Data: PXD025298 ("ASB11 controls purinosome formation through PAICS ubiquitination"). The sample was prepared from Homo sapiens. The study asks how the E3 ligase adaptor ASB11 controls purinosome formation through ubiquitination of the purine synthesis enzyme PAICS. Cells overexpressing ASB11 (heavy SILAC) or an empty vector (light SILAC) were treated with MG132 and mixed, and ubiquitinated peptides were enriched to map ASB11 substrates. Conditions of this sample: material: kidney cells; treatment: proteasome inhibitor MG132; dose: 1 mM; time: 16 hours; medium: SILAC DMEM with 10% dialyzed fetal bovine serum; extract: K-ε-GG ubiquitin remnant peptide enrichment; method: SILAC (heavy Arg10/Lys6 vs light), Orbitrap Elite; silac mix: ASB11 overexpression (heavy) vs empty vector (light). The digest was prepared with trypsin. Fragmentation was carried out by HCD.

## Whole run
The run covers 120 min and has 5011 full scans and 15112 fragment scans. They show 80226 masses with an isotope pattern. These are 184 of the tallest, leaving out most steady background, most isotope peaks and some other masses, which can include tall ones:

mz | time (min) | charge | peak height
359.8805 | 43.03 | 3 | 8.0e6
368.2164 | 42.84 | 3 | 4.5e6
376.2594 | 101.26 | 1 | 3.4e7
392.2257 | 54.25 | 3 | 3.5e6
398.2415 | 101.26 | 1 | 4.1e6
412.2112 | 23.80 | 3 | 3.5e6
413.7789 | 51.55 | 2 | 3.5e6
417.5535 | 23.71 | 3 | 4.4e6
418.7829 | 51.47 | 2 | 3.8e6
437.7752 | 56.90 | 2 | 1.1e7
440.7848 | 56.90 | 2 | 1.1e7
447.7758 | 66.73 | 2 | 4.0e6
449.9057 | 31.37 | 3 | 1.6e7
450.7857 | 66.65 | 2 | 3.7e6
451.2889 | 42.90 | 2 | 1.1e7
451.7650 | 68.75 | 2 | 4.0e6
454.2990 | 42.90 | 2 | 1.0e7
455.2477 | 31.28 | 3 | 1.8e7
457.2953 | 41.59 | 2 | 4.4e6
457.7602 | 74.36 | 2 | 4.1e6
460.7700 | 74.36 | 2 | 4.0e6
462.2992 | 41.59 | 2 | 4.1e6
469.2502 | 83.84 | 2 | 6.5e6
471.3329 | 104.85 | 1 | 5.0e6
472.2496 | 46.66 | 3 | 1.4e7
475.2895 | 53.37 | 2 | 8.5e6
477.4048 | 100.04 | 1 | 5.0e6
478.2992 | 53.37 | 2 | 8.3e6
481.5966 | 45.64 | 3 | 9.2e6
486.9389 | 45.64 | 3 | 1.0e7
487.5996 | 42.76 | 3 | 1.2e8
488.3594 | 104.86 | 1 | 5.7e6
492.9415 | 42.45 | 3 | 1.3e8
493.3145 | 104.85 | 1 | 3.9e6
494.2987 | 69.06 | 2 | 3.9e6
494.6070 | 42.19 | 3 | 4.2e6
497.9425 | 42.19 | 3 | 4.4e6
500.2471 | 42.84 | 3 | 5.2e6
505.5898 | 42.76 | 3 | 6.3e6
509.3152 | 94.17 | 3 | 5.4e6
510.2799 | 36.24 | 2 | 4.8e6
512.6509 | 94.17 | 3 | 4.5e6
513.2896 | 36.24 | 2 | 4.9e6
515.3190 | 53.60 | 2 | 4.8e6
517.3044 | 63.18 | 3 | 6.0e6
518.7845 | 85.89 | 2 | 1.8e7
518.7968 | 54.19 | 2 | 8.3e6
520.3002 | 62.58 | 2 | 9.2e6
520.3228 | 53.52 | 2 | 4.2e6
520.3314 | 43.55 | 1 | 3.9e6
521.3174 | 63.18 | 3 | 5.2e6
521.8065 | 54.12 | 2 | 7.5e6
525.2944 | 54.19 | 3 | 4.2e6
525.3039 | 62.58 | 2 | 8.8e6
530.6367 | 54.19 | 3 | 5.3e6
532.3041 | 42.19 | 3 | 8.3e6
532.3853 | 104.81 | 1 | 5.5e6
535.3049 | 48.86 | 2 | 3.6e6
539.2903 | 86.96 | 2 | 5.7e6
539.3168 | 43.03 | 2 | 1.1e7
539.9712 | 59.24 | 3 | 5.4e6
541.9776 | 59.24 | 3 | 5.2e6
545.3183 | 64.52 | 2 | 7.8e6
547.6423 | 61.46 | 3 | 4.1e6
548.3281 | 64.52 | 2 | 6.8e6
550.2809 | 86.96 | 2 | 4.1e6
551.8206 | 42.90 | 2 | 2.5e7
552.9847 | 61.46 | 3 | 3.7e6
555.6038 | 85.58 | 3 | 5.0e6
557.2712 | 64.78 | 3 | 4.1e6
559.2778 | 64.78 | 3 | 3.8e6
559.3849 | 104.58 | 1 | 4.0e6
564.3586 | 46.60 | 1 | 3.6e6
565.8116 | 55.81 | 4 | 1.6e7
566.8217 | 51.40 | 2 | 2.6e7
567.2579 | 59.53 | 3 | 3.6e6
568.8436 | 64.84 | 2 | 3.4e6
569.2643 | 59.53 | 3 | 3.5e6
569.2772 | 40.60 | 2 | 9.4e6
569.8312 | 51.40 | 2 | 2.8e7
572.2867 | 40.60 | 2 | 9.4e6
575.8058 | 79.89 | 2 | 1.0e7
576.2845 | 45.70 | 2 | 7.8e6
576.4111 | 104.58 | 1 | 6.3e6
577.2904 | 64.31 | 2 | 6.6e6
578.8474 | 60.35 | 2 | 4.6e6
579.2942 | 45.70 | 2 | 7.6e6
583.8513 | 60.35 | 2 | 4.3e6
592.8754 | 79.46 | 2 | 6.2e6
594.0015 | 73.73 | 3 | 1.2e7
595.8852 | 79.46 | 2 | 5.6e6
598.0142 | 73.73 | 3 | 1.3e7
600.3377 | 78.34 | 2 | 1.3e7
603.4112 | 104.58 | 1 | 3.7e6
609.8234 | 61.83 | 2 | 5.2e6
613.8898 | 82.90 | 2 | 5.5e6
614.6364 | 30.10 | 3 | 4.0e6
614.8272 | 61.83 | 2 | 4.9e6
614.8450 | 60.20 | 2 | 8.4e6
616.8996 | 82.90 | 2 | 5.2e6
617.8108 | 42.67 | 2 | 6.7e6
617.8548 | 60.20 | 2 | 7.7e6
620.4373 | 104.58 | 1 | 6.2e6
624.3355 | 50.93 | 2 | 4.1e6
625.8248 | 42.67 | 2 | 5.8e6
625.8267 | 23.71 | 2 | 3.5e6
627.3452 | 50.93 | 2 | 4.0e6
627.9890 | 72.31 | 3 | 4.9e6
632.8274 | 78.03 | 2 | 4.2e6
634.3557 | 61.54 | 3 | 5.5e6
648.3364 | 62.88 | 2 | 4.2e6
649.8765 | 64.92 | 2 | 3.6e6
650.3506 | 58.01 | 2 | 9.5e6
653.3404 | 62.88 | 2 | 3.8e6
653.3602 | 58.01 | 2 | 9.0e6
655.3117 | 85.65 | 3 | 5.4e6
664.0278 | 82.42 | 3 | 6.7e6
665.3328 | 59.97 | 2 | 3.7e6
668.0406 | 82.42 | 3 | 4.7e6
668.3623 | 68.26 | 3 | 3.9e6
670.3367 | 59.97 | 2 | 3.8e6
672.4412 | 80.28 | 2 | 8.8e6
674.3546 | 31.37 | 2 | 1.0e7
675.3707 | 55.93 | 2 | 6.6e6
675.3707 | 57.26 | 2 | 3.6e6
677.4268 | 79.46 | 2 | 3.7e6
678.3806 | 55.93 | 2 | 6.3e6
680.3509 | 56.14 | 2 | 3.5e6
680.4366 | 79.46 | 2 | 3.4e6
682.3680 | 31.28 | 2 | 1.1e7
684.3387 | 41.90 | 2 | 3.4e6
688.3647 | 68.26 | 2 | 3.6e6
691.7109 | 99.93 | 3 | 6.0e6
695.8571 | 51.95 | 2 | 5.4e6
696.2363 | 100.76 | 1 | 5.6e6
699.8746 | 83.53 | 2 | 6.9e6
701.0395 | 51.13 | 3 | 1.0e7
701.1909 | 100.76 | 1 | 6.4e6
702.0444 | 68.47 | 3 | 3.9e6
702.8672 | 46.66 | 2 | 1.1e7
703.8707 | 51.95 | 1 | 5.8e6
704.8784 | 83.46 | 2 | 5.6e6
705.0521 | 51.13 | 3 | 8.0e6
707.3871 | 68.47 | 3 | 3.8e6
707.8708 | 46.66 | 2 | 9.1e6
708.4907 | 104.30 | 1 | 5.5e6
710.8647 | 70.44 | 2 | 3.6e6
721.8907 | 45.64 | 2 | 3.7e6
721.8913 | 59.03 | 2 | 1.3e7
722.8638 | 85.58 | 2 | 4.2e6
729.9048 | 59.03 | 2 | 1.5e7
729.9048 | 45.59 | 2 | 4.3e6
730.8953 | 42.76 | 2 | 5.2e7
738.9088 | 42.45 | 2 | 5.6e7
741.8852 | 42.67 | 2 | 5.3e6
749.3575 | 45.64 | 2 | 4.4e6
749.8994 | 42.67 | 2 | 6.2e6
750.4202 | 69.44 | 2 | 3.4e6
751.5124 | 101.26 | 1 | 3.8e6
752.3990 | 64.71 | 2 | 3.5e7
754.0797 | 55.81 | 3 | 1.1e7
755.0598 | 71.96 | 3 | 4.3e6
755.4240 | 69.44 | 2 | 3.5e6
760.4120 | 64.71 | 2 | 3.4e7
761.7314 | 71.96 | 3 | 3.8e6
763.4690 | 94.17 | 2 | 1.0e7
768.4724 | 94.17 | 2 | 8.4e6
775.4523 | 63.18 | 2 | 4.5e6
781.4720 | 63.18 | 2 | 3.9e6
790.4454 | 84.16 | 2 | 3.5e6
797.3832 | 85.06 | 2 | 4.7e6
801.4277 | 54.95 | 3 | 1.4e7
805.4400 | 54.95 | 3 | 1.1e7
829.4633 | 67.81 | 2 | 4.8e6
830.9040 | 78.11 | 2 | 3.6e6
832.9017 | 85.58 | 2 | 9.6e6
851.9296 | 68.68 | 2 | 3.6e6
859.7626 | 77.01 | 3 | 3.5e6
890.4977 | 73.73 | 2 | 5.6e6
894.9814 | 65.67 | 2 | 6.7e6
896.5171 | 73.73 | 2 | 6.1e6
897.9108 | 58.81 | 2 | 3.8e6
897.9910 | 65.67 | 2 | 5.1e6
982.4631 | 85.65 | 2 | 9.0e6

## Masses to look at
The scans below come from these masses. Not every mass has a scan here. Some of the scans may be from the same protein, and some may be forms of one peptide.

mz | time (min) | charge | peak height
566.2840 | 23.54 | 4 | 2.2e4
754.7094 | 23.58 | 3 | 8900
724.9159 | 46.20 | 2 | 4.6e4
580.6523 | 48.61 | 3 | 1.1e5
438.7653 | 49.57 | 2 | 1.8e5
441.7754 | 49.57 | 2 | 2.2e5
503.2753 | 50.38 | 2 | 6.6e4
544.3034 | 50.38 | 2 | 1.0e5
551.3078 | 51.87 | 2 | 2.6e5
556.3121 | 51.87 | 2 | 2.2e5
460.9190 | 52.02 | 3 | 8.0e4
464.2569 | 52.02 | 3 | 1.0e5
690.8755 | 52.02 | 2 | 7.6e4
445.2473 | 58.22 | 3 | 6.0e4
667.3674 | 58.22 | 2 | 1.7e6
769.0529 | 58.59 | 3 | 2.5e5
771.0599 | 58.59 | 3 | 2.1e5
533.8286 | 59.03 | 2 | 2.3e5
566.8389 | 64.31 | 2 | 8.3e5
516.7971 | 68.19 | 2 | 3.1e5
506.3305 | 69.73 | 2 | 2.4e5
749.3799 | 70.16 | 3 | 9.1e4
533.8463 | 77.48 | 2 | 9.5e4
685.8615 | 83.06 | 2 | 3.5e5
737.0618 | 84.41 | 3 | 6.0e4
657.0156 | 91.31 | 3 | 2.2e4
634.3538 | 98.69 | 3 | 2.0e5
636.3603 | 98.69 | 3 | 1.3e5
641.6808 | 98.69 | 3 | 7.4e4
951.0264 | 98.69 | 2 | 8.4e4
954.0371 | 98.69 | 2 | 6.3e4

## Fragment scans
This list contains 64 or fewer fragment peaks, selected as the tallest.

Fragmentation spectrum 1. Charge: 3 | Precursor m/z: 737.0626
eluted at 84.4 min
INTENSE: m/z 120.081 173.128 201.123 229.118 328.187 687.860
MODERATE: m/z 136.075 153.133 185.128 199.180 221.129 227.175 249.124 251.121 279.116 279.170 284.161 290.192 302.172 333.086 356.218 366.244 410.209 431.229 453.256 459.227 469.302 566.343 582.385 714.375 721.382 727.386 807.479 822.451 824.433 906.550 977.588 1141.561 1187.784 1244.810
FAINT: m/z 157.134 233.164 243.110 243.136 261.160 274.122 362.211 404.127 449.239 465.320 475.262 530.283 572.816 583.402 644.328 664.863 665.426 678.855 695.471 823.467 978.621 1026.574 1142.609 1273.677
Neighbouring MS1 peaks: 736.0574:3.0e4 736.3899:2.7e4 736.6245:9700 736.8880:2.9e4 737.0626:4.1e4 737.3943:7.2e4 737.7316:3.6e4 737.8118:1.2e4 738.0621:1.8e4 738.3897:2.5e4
Candidate: SITFLC[+57.0215]GDAGPLAVAAVLYHK[+6.0201]
Match confidence: 99%
Competing matches: none close
Protein: Glutathione S-transferase LANCL1 (LANCL1, O43813)
Interpreted peaks: y1 = 153.133; y2 = 290.192; y3 = 453.256; y4 = 566.343; y7 = 807.479; y8 = 906.550; y9 = 977.588; y16^2+ = 824.433; b2 = 201.123; b3 = 302.172; b4 = 449.239; b3-H2O = 284.161; b4-H2O = 431.229; a2 = 173.128; int(C[+57.0215]GD) = 333.086; int(ITF) = 362.211; int(C[+57.0215]GDA) = 404.127; imm. F = 120.081; imm. Y = 136.075

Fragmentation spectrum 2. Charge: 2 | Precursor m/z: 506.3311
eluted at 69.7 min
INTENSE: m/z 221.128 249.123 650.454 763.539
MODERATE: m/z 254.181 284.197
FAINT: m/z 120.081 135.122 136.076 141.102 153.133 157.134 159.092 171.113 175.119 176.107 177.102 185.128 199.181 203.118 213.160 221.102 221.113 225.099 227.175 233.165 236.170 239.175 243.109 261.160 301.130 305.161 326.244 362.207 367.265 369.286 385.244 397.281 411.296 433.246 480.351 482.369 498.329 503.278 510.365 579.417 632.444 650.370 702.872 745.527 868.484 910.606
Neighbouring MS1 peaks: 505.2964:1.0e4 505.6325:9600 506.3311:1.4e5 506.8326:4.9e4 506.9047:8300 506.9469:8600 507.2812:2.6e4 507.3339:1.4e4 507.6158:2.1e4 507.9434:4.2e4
Candidate: TFIAVLLTK[+6.0201]
Match confidence: 99%
Competing matches: none close
Protein: Endoribonuclease Dicer (DICER1, Q9UPY3)
Interpreted peaks: y1 = 153.133; y2 = 254.181; y3 = 367.265; y4 = 480.351; y5 = 579.417; y6 = 650.454; y7 = 763.539; y8 = 910.606; b2 = 249.123; b3 = 362.207; b4 = 433.246; y1-H2O = 135.122; y2-H2O = 236.170; y6-H2O = 632.444; y7-H2O = 745.527; a2 = 221.128; int(IA-CO) = 157.134; int(AV) = 171.113; int(IA) = 185.128; int(LL-CO) = 199.181; int(VL) = 213.160; int(LL) = 227.175; int(FI-CO) = 233.165; int(FI) = 261.160; int(IAV) = 284.197; int(VLL) = 326.244; int(IAVL) = 397.281; imm. F = 120.081

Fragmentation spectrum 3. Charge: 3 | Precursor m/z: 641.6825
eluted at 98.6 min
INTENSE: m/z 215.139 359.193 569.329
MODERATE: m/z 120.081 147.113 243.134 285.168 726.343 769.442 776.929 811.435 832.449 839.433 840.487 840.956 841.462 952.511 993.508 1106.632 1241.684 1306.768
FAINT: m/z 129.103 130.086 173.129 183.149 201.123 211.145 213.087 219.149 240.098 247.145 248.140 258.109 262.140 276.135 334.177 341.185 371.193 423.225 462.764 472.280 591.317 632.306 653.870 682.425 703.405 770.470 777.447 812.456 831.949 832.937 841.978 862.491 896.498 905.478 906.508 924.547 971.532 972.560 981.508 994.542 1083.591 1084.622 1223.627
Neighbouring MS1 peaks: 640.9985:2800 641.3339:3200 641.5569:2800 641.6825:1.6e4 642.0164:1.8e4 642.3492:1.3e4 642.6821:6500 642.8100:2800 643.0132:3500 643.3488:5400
Candidate: none found

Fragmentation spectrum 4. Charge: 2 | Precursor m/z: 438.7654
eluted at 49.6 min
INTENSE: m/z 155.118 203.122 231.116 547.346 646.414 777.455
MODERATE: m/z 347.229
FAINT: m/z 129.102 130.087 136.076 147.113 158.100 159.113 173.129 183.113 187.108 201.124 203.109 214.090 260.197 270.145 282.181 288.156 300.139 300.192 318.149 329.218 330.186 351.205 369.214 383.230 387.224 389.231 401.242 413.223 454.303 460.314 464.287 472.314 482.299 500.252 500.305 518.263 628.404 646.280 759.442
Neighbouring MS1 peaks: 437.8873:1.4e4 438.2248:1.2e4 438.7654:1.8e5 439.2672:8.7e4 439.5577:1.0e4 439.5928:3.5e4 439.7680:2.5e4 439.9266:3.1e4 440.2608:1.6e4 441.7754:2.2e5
Candidate: VMVSISLK
Match confidence: 99%
Competing matches: none close
Protein: Actin-related protein 2/3 complex subunit 2 (ARPC2, O15144)
Interpreted peaks: y1 = 147.113; y2 = 260.197; y3 = 347.229; y4 = 460.314; y5 = 547.346; y6 = 646.414; y7 = 777.455; y7^2+ = 389.231; b2 = 231.116; b3 = 330.186; y1-H2O = 129.102; y1-NH3 = 130.087; y3-H2O = 329.218; y6-H2O = 628.404; y7-H2O = 759.442; a2 = 203.122; int(VS-CO) = 159.113; int(SI-CO) = 173.129; int(SI-H2O) = 183.113; int(VS) = 187.108; int(SI) = 201.124; int(SIS-H2O) = 270.145; int(VSI-H2O) = 282.181; int(SIS) = 288.156; int(MVS-H2O) = 300.139; int(VSI) = 300.192; int(MVS) = 318.149; int(VSIS) = 387.224; int(SISL) = 401.242

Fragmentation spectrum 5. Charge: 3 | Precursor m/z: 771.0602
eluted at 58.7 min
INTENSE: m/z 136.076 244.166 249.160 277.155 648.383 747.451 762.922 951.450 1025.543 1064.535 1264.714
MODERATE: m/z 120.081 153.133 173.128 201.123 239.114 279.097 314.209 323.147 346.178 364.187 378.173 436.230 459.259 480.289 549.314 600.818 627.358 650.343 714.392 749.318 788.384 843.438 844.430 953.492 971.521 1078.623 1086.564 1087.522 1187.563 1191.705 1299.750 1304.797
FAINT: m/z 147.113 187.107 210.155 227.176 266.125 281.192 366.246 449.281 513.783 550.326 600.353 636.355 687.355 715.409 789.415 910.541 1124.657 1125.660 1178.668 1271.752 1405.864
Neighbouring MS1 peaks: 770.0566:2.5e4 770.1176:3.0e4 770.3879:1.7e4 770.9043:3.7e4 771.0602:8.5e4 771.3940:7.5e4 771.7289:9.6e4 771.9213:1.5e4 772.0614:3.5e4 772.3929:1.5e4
Candidate: GAHGIIVVYDVTDQESFNNVK[+6.0201]
Match confidence: 99%
Competing matches: none close
Protein: Ras-related protein Rab-1A (RAB1A, P62820)
Interpreted peaks: y1 = 153.133; y3 = 366.246; y4 = 480.289; y5 = 627.358; y6 = 714.392; y7 = 843.438; y10 = 1187.563; b3 = 266.125; b4 = 323.147; b5 = 436.230; b6 = 549.314; b7 = 648.383; b8 = 747.451; b10 = 1025.543; y8-H2O = 953.492; int(VYD) = 378.173; imm. F = 120.081; imm. Y = 136.076; b6 isotope = 550.326; y7 isotope = 844.430

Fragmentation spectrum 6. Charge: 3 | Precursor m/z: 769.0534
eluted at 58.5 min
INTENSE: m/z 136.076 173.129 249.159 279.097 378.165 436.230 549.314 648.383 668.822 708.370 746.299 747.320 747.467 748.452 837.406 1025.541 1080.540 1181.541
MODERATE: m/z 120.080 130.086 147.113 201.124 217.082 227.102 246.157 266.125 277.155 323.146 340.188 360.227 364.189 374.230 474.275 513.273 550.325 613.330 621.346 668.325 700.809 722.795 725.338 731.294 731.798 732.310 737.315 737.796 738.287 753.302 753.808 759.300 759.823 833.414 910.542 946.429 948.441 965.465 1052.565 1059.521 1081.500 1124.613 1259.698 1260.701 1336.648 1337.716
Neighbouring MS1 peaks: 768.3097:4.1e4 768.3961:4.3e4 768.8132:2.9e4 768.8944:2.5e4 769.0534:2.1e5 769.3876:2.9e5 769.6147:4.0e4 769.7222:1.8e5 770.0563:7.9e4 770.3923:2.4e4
Against scan 5, this peptide measures about 6.02 Da lighter. Recurring here: scan 5's b3, b4, b5, b6, b7 and b10. Shifted by that mass: scan 5's y1 to 147.113, y3 to 360.227, y4 to 474.275, y5 to 621.346, y6 to 708.370.
Candidate: GAHGIIVVYDVTDQESFNNVK
Match confidence: 99%
Competing matches: none close
Protein: Ras-related protein Rab-1A (RAB1A, P62820)
Interpreted peaks: y1 = 147.113; y3 = 360.227; y4 = 474.275; y5 = 621.346; y6 = 708.370; y7 = 837.406; y8 = 965.465; y10 = 1181.541; b3 = 266.125; b4 = 323.146; b5 = 436.230; b6 = 549.314; b7 = 648.383; b8^2+ = 374.230; b10 = 1025.541; b10^2+ = 513.273; b11 = 1124.613; b12^2+ = 613.330; y1-NH3 = 130.086; y8-NH3 = 948.441; y19-NH3^2+ = 1080.540; int(VT-CO) = 173.129; int(VT) = 201.124; int(TD) = 217.082; int(YD) = 279.097; int(VYD) = 378.165; imm. F = 120.080; imm. Y = 136.076; b6 isotope = 550.325

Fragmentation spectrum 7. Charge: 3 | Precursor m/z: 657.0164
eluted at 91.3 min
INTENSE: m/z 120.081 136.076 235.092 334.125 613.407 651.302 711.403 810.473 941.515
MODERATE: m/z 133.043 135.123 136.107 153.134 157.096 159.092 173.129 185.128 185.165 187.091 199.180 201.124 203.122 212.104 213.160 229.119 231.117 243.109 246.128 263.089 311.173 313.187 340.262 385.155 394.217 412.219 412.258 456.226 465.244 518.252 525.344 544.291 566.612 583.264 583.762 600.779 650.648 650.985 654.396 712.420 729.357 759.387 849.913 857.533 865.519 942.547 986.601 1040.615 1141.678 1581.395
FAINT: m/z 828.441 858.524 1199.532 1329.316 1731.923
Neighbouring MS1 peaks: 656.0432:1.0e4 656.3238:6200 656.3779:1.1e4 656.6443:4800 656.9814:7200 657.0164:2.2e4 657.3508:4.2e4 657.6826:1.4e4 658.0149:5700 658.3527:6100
Candidate: MMAIAPNVTVMVGELVGAR[+10.0083]
Match confidence: 99%
Competing matches: none close
Protein: Nucleolar protein 58 (NOP58, Q9Y2X3)
Interpreted peaks: y1 = 185.128; y3 = 313.187; y3^2+ = 157.096; y4 = 412.258; y5 = 525.344; y6 = 654.396; y7 = 711.403; y8 = 810.473; y9 = 941.515; y10 = 1040.615; b2 = 263.089; b3 = 334.125; b5 = 518.252; b7 = 729.357; b8 = 828.441; a2 = 235.092; int(PNV) = 311.173; int(PNVT) = 412.219

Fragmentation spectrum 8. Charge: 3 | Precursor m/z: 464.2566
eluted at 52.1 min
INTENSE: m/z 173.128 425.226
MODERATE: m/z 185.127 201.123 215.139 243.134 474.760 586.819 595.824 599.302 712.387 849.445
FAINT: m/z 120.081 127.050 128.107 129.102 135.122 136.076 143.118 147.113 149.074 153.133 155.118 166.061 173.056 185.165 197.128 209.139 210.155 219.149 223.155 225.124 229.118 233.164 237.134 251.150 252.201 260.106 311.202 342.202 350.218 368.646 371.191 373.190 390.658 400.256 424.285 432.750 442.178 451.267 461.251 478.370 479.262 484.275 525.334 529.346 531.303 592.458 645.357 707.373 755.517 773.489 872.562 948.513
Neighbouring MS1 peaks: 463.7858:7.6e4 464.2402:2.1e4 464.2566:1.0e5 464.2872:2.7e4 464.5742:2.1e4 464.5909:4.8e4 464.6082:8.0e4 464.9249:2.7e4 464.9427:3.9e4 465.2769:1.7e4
Candidate: TVEIVHIDIADR[+10.0083]
Match confidence: 99%
Competing matches: none close
Protein: Phosphatidylinositol transfer protein beta isoform (PITPNB, P48739)
Interpreted peaks: y1 = 185.127; y3 = 371.191; y4 = 484.275; y5 = 599.302; y6 = 712.387; y7 = 849.445; y7^2+ = 425.226; y8 = 948.513; y8^2+ = 474.760; y9^2+ = 531.303; y10^2+ = 595.824; y11^2+ = 645.357; b2 = 201.123; y10-H2O^2+ = 586.819; a2 = 173.128; int(VH-CO) = 209.139; int(EI-CO) = 215.139; int(HI-CO) = 223.155; int(EI-H2O) = 225.124; int(VE) = 229.118; int(VH) = 237.134; int(EI) = 243.134; int(HI) = 251.150; int(VEI) = 342.202; int(IVH) = 350.218; int(EIVH) = 479.262

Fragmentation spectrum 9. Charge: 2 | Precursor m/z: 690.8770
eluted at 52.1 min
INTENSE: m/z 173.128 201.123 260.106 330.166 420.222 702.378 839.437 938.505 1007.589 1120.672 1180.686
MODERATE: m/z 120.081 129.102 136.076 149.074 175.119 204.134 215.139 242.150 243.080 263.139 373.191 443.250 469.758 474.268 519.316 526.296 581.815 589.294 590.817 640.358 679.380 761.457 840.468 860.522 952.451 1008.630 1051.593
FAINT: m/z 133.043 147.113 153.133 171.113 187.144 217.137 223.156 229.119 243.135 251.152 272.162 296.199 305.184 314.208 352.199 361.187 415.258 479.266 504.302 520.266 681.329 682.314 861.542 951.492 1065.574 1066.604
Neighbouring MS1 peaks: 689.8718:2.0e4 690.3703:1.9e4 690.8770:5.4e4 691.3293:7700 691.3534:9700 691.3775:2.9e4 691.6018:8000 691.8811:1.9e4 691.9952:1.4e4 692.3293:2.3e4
Relative to scan 8, this peptide measures about 10.01 Da lighter. The peaks in common include scan 8's b2. Shifted by that mass: that scan's y1 to 175.119, y3 to 361.187, y4 to 474.268, y5 to 589.294, y6 to 702.378.
Candidate: TVEIVHIDIADR
Match confidence: 99%
Competing matches: none close
Protein: Phosphatidylinositol transfer protein beta isoform (PITPNB, P48739)
Interpreted peaks: y1 = 175.119; y3 = 361.187; y4 = 474.268; y5 = 589.294; y6 = 702.378; y7 = 839.437; y7^2+ = 420.222; y8 = 938.505; y8^2+ = 469.758; y9 = 1051.593; y9^2+ = 526.296; y10^2+ = 590.817; y11^2+ = 640.358; b2 = 201.123; b3 = 330.166; b4 = 443.250; b6 = 679.380; y10-H2O^2+ = 581.815; a2 = 173.128; a4 = 415.258; int(EI-CO) = 215.139; int(HI-CO) = 223.156; int(VE) = 229.119; int(EI) = 243.135; int(HI) = 251.152; int(EIVH) = 479.266

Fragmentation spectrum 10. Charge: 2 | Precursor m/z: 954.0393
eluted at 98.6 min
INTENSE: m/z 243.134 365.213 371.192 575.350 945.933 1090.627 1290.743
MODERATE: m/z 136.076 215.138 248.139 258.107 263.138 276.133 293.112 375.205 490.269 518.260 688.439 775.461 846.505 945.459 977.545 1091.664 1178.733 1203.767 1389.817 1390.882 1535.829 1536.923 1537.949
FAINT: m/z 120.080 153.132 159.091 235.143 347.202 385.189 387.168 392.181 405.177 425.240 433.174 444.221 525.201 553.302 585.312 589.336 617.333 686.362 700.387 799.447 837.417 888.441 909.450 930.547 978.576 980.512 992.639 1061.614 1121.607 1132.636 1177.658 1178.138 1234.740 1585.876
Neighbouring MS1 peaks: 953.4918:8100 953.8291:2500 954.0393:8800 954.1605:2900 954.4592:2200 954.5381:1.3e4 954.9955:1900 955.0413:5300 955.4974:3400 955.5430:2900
Candidate: LEQFVSILMASIPLPDK[+6.0201]
Match confidence: 99%
Competing matches: none close
Protein: Purine nucleoside phosphorylase (PNP, P00491)
Interpreted peaks: y1 = 153.132; y3 = 365.213; y5 = 575.350; y6 = 688.439; y7 = 775.461; y8 = 846.505; y9 = 977.545; y10 = 1090.627; y12 = 1290.743; y13 = 1389.817; b2 = 243.134; b3 = 371.192; b4 = 518.260; b5 = 617.333; b8 = 930.547; y3-H2O = 347.202; b6-H2O = 686.362; b7-H2O = 799.447; a2 = 215.138; a4 = 490.269; a5 = 589.336; int(QF-CO) = 248.139; int(EQ) = 258.107; int(QF) = 276.133; int(QFV) = 375.205; int(EQF-H2O) = 387.168; int(EQF) = 405.177; imm. F = 120.080

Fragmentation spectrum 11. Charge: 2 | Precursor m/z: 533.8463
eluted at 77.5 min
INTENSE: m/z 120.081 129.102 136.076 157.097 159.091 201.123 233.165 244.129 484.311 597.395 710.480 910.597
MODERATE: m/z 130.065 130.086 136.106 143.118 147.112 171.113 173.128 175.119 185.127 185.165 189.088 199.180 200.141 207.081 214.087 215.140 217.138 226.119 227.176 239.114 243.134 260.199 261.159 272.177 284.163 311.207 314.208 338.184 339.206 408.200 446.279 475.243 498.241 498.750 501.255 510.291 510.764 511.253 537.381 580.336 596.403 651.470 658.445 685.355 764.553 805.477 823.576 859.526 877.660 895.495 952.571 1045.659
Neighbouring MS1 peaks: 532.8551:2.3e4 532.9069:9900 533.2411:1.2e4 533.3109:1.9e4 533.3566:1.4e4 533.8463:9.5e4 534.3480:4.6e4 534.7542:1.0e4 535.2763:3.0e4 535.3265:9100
Candidate: GVSLLLSVLR[+10.0083]
Match confidence: 99%
Competing matches: none close
Protein: Separin (ESPL1, Q14674)
Interpreted peaks: y1 = 185.127; y4 = 484.311; y5 = 597.395; y6 = 710.480; y8 = 910.597; b2 = 157.097; b3 = 244.129; b3-H2O = 226.119; b4-H2O = 339.206; a2 = 129.102; int(SLL) = 314.208

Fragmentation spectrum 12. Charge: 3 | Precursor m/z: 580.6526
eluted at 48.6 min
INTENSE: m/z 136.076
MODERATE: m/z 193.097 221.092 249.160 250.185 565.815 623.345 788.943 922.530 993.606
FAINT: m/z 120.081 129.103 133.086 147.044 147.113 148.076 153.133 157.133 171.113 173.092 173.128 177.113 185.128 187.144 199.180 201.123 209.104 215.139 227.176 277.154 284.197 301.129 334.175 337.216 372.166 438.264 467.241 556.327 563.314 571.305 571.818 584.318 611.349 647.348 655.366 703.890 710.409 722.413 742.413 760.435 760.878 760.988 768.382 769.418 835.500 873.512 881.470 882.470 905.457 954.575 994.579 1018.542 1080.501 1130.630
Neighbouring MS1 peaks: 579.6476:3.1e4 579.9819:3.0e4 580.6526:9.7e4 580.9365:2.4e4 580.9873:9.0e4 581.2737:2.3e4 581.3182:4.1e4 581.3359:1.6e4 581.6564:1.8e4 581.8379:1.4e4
Candidate: YGLIYHASLVGQTSPK[+6.0201]
Match confidence: 99%
Competing matches: none close
Protein: Nucleolar protein 58 (NOP58, Q9Y2X3)
Interpreted peaks: y1 = 153.133; y2 = 250.185; y3 = 337.216; y4 = 438.264; y6 = 623.345; y7 = 722.413; y8 = 835.500; y9 = 922.530; y11 = 1130.630; y11^2+ = 565.815; y12^2+ = 647.348; y13^2+ = 703.890; y14^2+ = 760.435; y15^2+ = 788.943; b2 = 221.092; b3 = 334.175; b8 = 905.457; b9 = 1018.542; a2 = 193.097; int(GL) = 171.113; int(SL-CO) = 173.128; int(LI-CO) = 199.180; int(SL) = 201.123; int(HA) = 209.104; int(LI) = 227.176; int(IY-CO) = 249.160; int(IY) = 277.154; int(GLI) = 284.197; int(YH) = 301.129; int(YHA) = 372.166; imm. Y = 136.076

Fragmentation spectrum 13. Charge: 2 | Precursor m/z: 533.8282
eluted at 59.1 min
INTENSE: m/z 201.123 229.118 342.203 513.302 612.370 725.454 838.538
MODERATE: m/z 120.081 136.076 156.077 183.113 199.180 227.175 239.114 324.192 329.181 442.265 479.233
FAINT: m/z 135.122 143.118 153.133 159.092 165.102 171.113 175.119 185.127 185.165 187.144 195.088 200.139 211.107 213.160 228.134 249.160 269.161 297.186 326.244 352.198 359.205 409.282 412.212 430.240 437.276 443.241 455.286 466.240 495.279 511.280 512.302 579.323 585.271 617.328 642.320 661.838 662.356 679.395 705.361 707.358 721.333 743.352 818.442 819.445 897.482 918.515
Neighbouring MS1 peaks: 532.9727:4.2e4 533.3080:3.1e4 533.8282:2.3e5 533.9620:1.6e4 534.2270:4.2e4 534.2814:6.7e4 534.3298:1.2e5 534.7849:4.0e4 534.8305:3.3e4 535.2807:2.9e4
Candidate: EVLLVALGSR[+10.0083]
Match confidence: 99%
Competing matches: none close
Protein: Cleavage and polyadenylation specificity factor subunit 1 (CPSF1, Q10570)
Interpreted peaks: y1 = 185.127; y3 = 329.181; y4 = 442.265; y5 = 513.302; y6 = 612.370; y7 = 725.454; y8 = 838.538; b2 = 229.118; b3 = 342.203; b4 = 455.286; b2-H2O = 211.107; b3-H2O = 324.192; b4-H2O = 437.276; a2 = 201.123; int(VA-CO) = 143.118; int(VA) = 171.113; int(VL-CO) = 185.165; int(LL-CO) = 199.180; int(VL) = 213.160; int(LL) = 227.175; int(VLL) = 326.244

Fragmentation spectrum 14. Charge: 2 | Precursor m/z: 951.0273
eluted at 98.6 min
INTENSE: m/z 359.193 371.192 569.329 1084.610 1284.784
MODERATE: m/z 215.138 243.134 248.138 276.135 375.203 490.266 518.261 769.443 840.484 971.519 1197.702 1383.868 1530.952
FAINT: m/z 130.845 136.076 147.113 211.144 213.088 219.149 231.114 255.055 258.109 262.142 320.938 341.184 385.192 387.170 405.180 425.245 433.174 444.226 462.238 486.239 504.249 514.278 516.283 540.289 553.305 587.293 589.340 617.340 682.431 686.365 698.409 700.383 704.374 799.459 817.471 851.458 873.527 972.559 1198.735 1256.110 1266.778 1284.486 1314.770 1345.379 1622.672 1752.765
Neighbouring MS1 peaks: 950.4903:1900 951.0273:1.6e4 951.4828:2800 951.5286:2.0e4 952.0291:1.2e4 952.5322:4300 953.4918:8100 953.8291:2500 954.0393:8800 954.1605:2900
Against scan 10, the neutral mass is about 6.02 Da lighter. Shared peaks include scan 10's b2, b3, b4 and b5. Moved by the same mass: scan 10's y1 to 147.113, y3 to 359.193, y5 to 569.329, y7 to 769.443, y8 to 840.484.
Candidate: LEQFVSILMASIPLPDK
Match confidence: 99%
Competing matches: none close
Protein: Purine nucleoside phosphorylase (PNP, P00491)
Interpreted peaks: y1 = 147.113; y2 = 262.142; y3 = 359.193; y5 = 569.329; y7 = 769.443; y8 = 840.484; y9 = 971.519; y10 = 1084.610; y11 = 1197.702; b2 = 243.134; b3 = 371.192; b4 = 518.261; b5 = 617.340; b6 = 704.374; y3-H2O = 341.184; a2 = 215.138; a4 = 490.266; a5 = 589.340; int(IP) = 211.144; int(PD) = 213.088; int(QF-CO) = 248.138; int(EQ) = 258.109; int(QF) = 276.135; int(QFV) = 375.203; int(EQF-H2O) = 387.170; int(EQF) = 405.180; int(QFVS) = 462.238; int(EQFV) = 504.249

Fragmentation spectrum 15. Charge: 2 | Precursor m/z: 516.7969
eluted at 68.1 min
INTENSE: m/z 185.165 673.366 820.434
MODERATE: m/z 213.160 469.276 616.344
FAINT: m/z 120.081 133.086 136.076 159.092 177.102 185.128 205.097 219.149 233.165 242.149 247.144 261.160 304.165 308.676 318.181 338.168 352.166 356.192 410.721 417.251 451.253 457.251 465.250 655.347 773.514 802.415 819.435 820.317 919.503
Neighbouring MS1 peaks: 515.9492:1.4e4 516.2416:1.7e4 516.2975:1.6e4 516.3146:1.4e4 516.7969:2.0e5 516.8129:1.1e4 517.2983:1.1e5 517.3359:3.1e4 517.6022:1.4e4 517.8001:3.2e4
Candidate: LVFGFLNGR[+10.0083]
Match confidence: 99%
Competing matches: none close
Protein: Purine nucleoside phosphorylase (PNP, P00491)
Interpreted peaks: y1 = 185.128; y2 = 242.149; y3 = 356.192; y4 = 469.276; y5 = 616.344; y5^2+ = 308.676; y6 = 673.366; y7 = 820.434; y7^2+ = 410.721; y8 = 919.503; b2 = 213.160; b4 = 417.251; a2 = 185.165; int(FG-CO) = 177.102; int(FG) = 205.097; int(VF-CO) = 219.149; int(FL-CO) = 233.165; int(VF) = 247.144; int(FL) = 261.160; int(VFG) = 304.165; int(GFL) = 318.181; int(FGF) = 352.166; int(FGFL) = 465.250; imm. F = 120.081

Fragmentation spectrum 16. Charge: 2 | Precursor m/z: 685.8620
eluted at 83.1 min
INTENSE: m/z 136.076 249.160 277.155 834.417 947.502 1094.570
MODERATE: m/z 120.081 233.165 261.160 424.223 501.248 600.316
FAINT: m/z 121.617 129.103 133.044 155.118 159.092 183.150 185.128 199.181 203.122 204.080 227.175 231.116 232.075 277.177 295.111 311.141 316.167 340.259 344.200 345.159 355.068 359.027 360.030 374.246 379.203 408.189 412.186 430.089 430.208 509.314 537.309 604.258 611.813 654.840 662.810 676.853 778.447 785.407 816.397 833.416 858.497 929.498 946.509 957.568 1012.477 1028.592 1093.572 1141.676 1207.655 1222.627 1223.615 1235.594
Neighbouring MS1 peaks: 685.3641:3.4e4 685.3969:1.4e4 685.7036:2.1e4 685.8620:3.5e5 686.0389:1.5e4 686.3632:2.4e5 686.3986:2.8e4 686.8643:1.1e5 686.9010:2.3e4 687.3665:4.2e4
Candidate: YLFIFSVANMR[+10.0083]
Match confidence: 99%
Competing matches: none close
Protein: mRNA turnover protein 4 homolog (MRTO4, Q9UKD2)
Interpreted peaks: y1 = 185.128; y2 = 316.167; y3 = 430.208; y4 = 501.248; y5 = 600.316; y7 = 834.417; y8 = 947.502; y9 = 1094.570; y10 = 1207.655; b2 = 277.155; b3 = 424.223; b4 = 537.309; y8-H2O = 929.498; a2 = 249.160; a4 = 509.314; parent-H2O^2+ = 676.853; int(LF-CO) = 233.165; int(LF) = 261.160; int(LFI) = 374.246; imm. F = 120.081; imm. Y = 136.076

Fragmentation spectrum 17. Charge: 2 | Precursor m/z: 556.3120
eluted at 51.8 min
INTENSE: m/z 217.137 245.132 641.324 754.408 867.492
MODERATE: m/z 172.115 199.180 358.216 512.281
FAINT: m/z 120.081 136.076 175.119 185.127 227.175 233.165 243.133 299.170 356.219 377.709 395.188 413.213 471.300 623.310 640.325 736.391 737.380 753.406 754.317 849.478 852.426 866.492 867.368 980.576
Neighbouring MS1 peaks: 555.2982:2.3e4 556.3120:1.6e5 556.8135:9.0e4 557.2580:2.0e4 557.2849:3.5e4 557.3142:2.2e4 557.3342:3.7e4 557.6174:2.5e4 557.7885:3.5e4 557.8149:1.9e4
Candidate: MILLEVNNR[+10.0083]
Match confidence: 99%
Competing matches: none close
Protein: Actin-related protein 2/3 complex subunit 2 (ARPC2, O15144)
Interpreted peaks: y1 = 185.127; y2 = 299.170; y3 = 413.213; y4 = 512.281; y5 = 641.324; y6 = 754.408; y6^2+ = 377.709; y7 = 867.492; y8 = 980.576; b2 = 245.132; b3 = 358.216; b4 = 471.300; y5-H2O = 623.310; y6-H2O = 736.391; y6-NH3 = 737.380; y7-H2O = 849.478; a2 = 217.137; int(IL-CO) = 199.180; int(IL) = 227.175; int(LE) = 243.133; int(LLE) = 356.219

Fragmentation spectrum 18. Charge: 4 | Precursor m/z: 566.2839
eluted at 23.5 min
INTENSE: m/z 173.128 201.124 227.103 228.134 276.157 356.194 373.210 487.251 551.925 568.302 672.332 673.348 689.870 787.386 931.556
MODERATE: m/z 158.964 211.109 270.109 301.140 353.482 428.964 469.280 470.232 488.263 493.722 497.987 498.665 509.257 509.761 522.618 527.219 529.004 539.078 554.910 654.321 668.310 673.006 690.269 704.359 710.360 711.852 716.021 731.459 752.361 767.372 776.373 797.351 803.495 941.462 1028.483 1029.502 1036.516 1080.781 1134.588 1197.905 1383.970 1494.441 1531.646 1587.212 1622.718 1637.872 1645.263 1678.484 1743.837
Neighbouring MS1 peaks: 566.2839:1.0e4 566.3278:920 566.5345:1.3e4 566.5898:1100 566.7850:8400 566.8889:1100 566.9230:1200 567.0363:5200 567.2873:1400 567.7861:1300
Candidate: VQQLK[+114.0429]ETGHVSGPDGQNPEK
Match confidence: 99%
Competing matches: none close
Protein: Fanconi anemia group I protein (FANCI, Q9NVI1)
Interpreted peaks: y2 = 276.157; y3 = 373.210; y4 = 487.251; y6 = 672.332; y7 = 787.386; y9 = 941.462; y10 = 1028.483; y14^2+ = 711.852; y15^2+ = 776.373; b2 = 228.134; b3 = 356.194; b4 = 469.280; b9^2+ = 568.302; b12^2+ = 689.870; y4-NH3 = 470.232; y6-H2O = 654.321; y15-H2O^2+ = 767.372; b2-NH3 = 211.109; int(PE) = 227.103; int(GPD) = 270.109; y10 isotope = 1029.502

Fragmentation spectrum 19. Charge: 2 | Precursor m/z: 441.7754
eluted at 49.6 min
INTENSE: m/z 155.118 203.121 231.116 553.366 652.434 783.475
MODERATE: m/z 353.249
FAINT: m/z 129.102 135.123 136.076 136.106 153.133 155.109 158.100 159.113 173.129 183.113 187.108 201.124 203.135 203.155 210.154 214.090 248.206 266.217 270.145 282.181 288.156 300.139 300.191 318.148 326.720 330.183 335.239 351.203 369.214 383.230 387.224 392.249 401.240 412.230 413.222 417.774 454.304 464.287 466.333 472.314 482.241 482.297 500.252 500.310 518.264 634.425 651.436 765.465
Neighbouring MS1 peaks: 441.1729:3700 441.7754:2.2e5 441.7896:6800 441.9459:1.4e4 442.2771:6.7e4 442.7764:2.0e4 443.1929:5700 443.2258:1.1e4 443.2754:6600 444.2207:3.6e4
Against scan 4, this peptide measures about 6.02 Da heavier. Recurring here: scan 4's b2 and b3. Moved by the same mass: scan 4's y1 to 153.133, y2 to 266.217, y3 to 353.249, y4 to 466.333, y5 to 553.366.
Candidate: VMVSISLK[+6.0201]
Match confidence: 99%
Competing matches: none close
Protein: Actin-related protein 2/3 complex subunit 2 (ARPC2, O15144)
Interpreted peaks: y1 = 153.133; y2 = 266.217; y3 = 353.249; y4 = 466.333; y5 = 553.366; y6 = 652.434; y6^2+ = 326.720; y7 = 783.475; b2 = 231.116; b3 = 330.183; y1-H2O = 135.123; y1-NH3 = 136.106; y2-H2O = 248.206; y3-H2O = 335.239; y6-H2O = 634.425; y7-H2O = 765.465; a2 = 203.121; int(VS-CO) = 159.113; int(SI-CO) = 173.129; int(SI-H2O) = 183.113; int(VS) = 187.108; int(SI) = 201.124; int(SIS-H2O) = 270.145; int(VSI-H2O) = 282.181; int(SIS) = 288.156; int(MVS-H2O) = 300.139; int(VSI) = 300.191; int(MVS) = 318.148; int(VSIS) = 387.224; int(SISL) = 401.240

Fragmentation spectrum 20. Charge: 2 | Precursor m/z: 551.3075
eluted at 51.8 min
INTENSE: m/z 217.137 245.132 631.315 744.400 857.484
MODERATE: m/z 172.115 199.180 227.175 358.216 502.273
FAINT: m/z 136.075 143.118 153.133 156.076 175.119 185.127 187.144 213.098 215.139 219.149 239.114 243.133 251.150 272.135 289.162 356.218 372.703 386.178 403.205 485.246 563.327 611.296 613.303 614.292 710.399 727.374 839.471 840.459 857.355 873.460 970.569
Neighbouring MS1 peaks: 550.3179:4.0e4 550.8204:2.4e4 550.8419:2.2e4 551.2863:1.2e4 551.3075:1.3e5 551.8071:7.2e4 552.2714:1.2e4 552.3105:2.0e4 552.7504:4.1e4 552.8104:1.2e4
Relative to scan 17, this peptide measures about 10.01 Da lighter. Recurring here: scan 17's b2 and b3. Moved by the same mass: scan 17's y1 to 175.119, y2 to 289.162, y3 to 403.205, y4 to 502.273, y5 to 631.315.
Candidate: MILLEVNNR
Match confidence: 99%
Competing matches: none close
Protein: Actin-related protein 2/3 complex subunit 2 (ARPC2, O15144)
Interpreted peaks: y1 = 175.119; y2 = 289.162; y3 = 403.205; y4 = 502.273; y5 = 631.315; y6 = 744.400; y6^2+ = 372.703; y7 = 857.484; y8 = 970.569; b2 = 245.132; b3 = 358.216; y2-NH3 = 272.135; y3-NH3 = 386.178; y4-NH3 = 485.246; y5-H2O = 613.303; y5-NH3 = 614.292; y6-NH3 = 727.374; y7-H2O = 839.471; y7-NH3 = 840.459; a2 = 217.137; int(IL-CO) = 199.180; int(LE-CO) = 215.139; int(IL) = 227.175; int(LE) = 243.133; int(LLE) = 356.218

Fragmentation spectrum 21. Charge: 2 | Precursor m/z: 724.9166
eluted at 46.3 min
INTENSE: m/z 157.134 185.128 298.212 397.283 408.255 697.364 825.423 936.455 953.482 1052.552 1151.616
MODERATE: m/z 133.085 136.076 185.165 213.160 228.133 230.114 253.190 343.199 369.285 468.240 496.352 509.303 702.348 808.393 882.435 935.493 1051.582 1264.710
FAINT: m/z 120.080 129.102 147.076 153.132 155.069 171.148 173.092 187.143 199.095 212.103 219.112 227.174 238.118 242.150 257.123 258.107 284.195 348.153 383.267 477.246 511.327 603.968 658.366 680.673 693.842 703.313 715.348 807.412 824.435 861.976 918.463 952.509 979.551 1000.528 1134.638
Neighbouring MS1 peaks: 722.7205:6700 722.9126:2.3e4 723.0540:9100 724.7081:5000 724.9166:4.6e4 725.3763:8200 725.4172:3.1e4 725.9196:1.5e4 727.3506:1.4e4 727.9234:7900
Candidate: ALIVVQQGMTPSAK[+6.0201]
Match confidence: 99%
Competing matches: none close
Protein: DNA-directed RNA polymerases I, II, and III subunit RPABC1 (POLR2E, P19388)
Interpreted peaks: y1 = 153.132; y4 = 408.255; y5 = 509.303; y7 = 697.364; y8 = 825.423; y9 = 953.482; y9^2+ = 477.246; y10 = 1052.552; y11 = 1151.616; y12 = 1264.710; b2 = 185.128; b3 = 298.212; b4 = 397.283; b5 = 496.352; y8-H2O = 807.412; y8-NH3 = 808.393; y9-NH3 = 936.455; y9-H2O^2+ = 468.240; a2 = 157.134; a4 = 369.285; int(IV-CO) = 185.165; int(IV) = 213.160; int(LI) = 227.174; int(VQ) = 228.133; int(QQ) = 257.123

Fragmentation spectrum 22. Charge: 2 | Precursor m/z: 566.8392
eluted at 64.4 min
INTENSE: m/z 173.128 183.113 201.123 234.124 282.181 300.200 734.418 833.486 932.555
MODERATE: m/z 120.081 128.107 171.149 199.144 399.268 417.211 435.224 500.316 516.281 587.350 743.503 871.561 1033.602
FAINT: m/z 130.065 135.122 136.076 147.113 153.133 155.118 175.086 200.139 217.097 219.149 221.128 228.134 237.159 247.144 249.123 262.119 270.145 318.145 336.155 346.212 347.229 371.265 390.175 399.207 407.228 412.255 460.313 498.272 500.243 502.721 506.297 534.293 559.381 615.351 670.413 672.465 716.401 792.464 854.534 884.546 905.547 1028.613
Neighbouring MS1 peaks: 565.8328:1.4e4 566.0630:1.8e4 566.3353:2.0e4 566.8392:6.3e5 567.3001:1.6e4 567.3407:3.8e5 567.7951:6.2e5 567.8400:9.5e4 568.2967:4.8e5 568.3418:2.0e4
Candidate: VTVVFSTVFK[+6.0201]
Match confidence: 99%
Competing matches: none close
Protein: Actin-related protein 2/3 complex subunit 2 (ARPC2, O15144)
Interpreted peaks: y1 = 153.133; y4 = 500.316; y5 = 587.350; y8 = 932.555; y9 = 1033.602; b2 = 201.123; b7 = 734.418; b8 = 833.486; y1-H2O = 135.122; b2-H2O = 183.113; b3-H2O = 282.181; b6-H2O = 615.351; b7-H2O = 716.401; a2 = 173.128; int(VV-CO) = 171.149; int(VV) = 199.144; int(VF-CO) = 219.149; int(VF) = 247.144; int(FST-H2O) = 318.145; int(FST) = 336.155; int(VVF) = 346.212; int(VFST) = 435.224; imm. F = 120.081

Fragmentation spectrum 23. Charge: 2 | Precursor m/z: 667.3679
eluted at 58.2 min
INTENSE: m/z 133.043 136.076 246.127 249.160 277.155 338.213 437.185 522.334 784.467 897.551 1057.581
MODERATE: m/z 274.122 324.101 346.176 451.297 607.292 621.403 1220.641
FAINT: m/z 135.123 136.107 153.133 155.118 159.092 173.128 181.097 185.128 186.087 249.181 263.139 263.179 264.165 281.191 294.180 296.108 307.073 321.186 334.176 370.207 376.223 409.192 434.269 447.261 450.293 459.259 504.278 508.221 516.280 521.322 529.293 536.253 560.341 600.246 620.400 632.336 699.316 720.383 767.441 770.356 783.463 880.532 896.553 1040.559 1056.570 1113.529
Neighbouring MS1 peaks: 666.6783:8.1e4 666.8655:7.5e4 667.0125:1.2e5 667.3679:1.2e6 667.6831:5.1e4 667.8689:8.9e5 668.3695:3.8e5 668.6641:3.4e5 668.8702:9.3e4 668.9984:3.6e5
Candidate: LYC[+57.0215]IYVAIGQK[+6.0201]
Match confidence: 99%
Competing matches: none close
Protein: ATP synthase F(1) complex subunit alpha, mitochondrial (ATP5F1A, P25705)
Interpreted peaks: y1 = 153.133; y2 = 281.191; y3 = 338.213; y4 = 451.297; y5 = 522.334; y6 = 621.403; y7 = 784.467; y8 = 897.551; y9 = 1057.581; y9^2+ = 529.293; y10 = 1220.641; b2 = 277.155; b3 = 437.185; y1-H2O = 135.123; y1-NH3 = 136.107; y2-H2O = 263.179; y2-NH3 = 264.165; y3-NH3 = 321.186; y4-NH3 = 434.269; y7-NH3 = 767.441; y9-NH3 = 1040.559; a2 = 249.160; a3 = 409.192; int(AI) = 185.128; int(GQ) = 186.087; int(C[+57.0215]I-CO) = 246.127; int(YV) = 263.139; int(C[+57.0215]I) = 274.122; int(YC[+57.0215]-CO) = 296.108; int(YC[+57.0215]) = 324.101; int(YVA) = 334.176; int(AIGQ) = 370.207; int(IYV) = 376.223; int(IYVA) = 447.261; int(C[+57.0215]IYV) = 536.253; int(YC[+57.0215]IY) = 600.246; imm. C(cam) = 133.043; imm. Y = 136.076

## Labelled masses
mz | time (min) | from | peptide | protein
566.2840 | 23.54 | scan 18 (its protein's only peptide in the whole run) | VQQLK[+114.0429]ETGHVSGPDGQNPEK | FANCI (rests on one peptide)
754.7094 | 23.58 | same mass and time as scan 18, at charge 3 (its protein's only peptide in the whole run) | VQQLK[+114.0429]ETGHVSGPDGQNPEK | FANCI (rests on one peptide)
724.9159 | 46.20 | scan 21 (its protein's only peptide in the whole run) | ALIVVQQGMTPSAK[+6.0201] | POLR2E (rests on one peptide)
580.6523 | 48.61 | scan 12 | YGLIYHASLVGQTSPK[+6.0201] | NOP58
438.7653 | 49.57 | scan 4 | VMVSISLK | ARPC2
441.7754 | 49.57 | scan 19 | VMVSISLK[+6.0201] | ARPC2
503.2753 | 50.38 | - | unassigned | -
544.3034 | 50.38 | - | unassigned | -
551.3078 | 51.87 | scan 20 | MILLEVNNR | ARPC2
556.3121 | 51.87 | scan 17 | MILLEVNNR[+10.0083] | ARPC2
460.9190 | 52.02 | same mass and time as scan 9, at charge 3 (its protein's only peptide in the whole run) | TVEIVHIDIADR | PITPNB (rests on one peptide)
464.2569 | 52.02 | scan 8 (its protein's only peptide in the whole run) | TVEIVHIDIADR[+10.0083] | PITPNB (rests on one peptide)
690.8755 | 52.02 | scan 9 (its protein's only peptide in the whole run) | TVEIVHIDIADR | PITPNB (rests on one peptide)
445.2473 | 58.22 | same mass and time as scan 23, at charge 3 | LYC[+57.0215]IYVAIGQK[+6.0201] | ATP5F1A
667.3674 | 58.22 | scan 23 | LYC[+57.0215]IYVAIGQK[+6.0201] | ATP5F1A
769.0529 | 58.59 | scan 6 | GAHGIIVVYDVTDQESFNNVK | RAB1A
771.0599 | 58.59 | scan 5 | GAHGIIVVYDVTDQESFNNVK[+6.0201] | RAB1A
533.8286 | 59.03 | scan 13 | EVLLVALGSR[+10.0083] | CPSF1
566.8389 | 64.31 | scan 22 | VTVVFSTVFK[+6.0201] | ARPC2
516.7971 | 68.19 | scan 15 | LVFGFLNGR[+10.0083] | PNP
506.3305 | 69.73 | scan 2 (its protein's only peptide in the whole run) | TFIAVLLTK[+6.0201] | DICER1 (rests on one peptide)
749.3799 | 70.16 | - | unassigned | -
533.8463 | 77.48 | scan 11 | GVSLLLSVLR[+10.0083] | ESPL1
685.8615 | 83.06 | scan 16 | YLFIFSVANMR[+10.0083] | MRTO4
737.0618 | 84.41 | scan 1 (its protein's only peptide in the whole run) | SITFLC[+57.0215]GDAGPLAVAAVLYHK[+6.0201] | LANCL1 (rests on one peptide)
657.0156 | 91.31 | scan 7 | MMAIAPNVTVMVGELVGAR[+10.0083] | NOP58
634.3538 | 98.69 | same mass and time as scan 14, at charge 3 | LEQFVSILMASIPLPDK | PNP
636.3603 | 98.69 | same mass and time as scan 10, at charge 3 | LEQFVSILMASIPLPDK[+6.0201] | PNP
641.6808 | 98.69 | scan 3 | unassigned | -
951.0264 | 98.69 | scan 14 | LEQFVSILMASIPLPDK | PNP
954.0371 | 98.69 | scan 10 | LEQFVSILMASIPLPDK[+6.0201] | PNP

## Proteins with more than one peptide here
- Scans 4, 17, 19, 20 and 22: 3 peptides of Actin-related protein 2/3 complex subunit 2 (ARPC2, O15144). These scans cover residues 1-9, 55-62 and 161-170 of its 300 residues.
- Scans 7 and 12: 2 peptides of Nucleolar protein 58 (NOP58, Q9Y2X3). These scans cover residues 279-297 and 338-353 of its 529 residues.
- Scans 10, 14 and 15: 2 peptides of Purine nucleoside phosphorylase (PNP, P00491). These scans cover residues 68-76 and 271-287 of its 289 residues.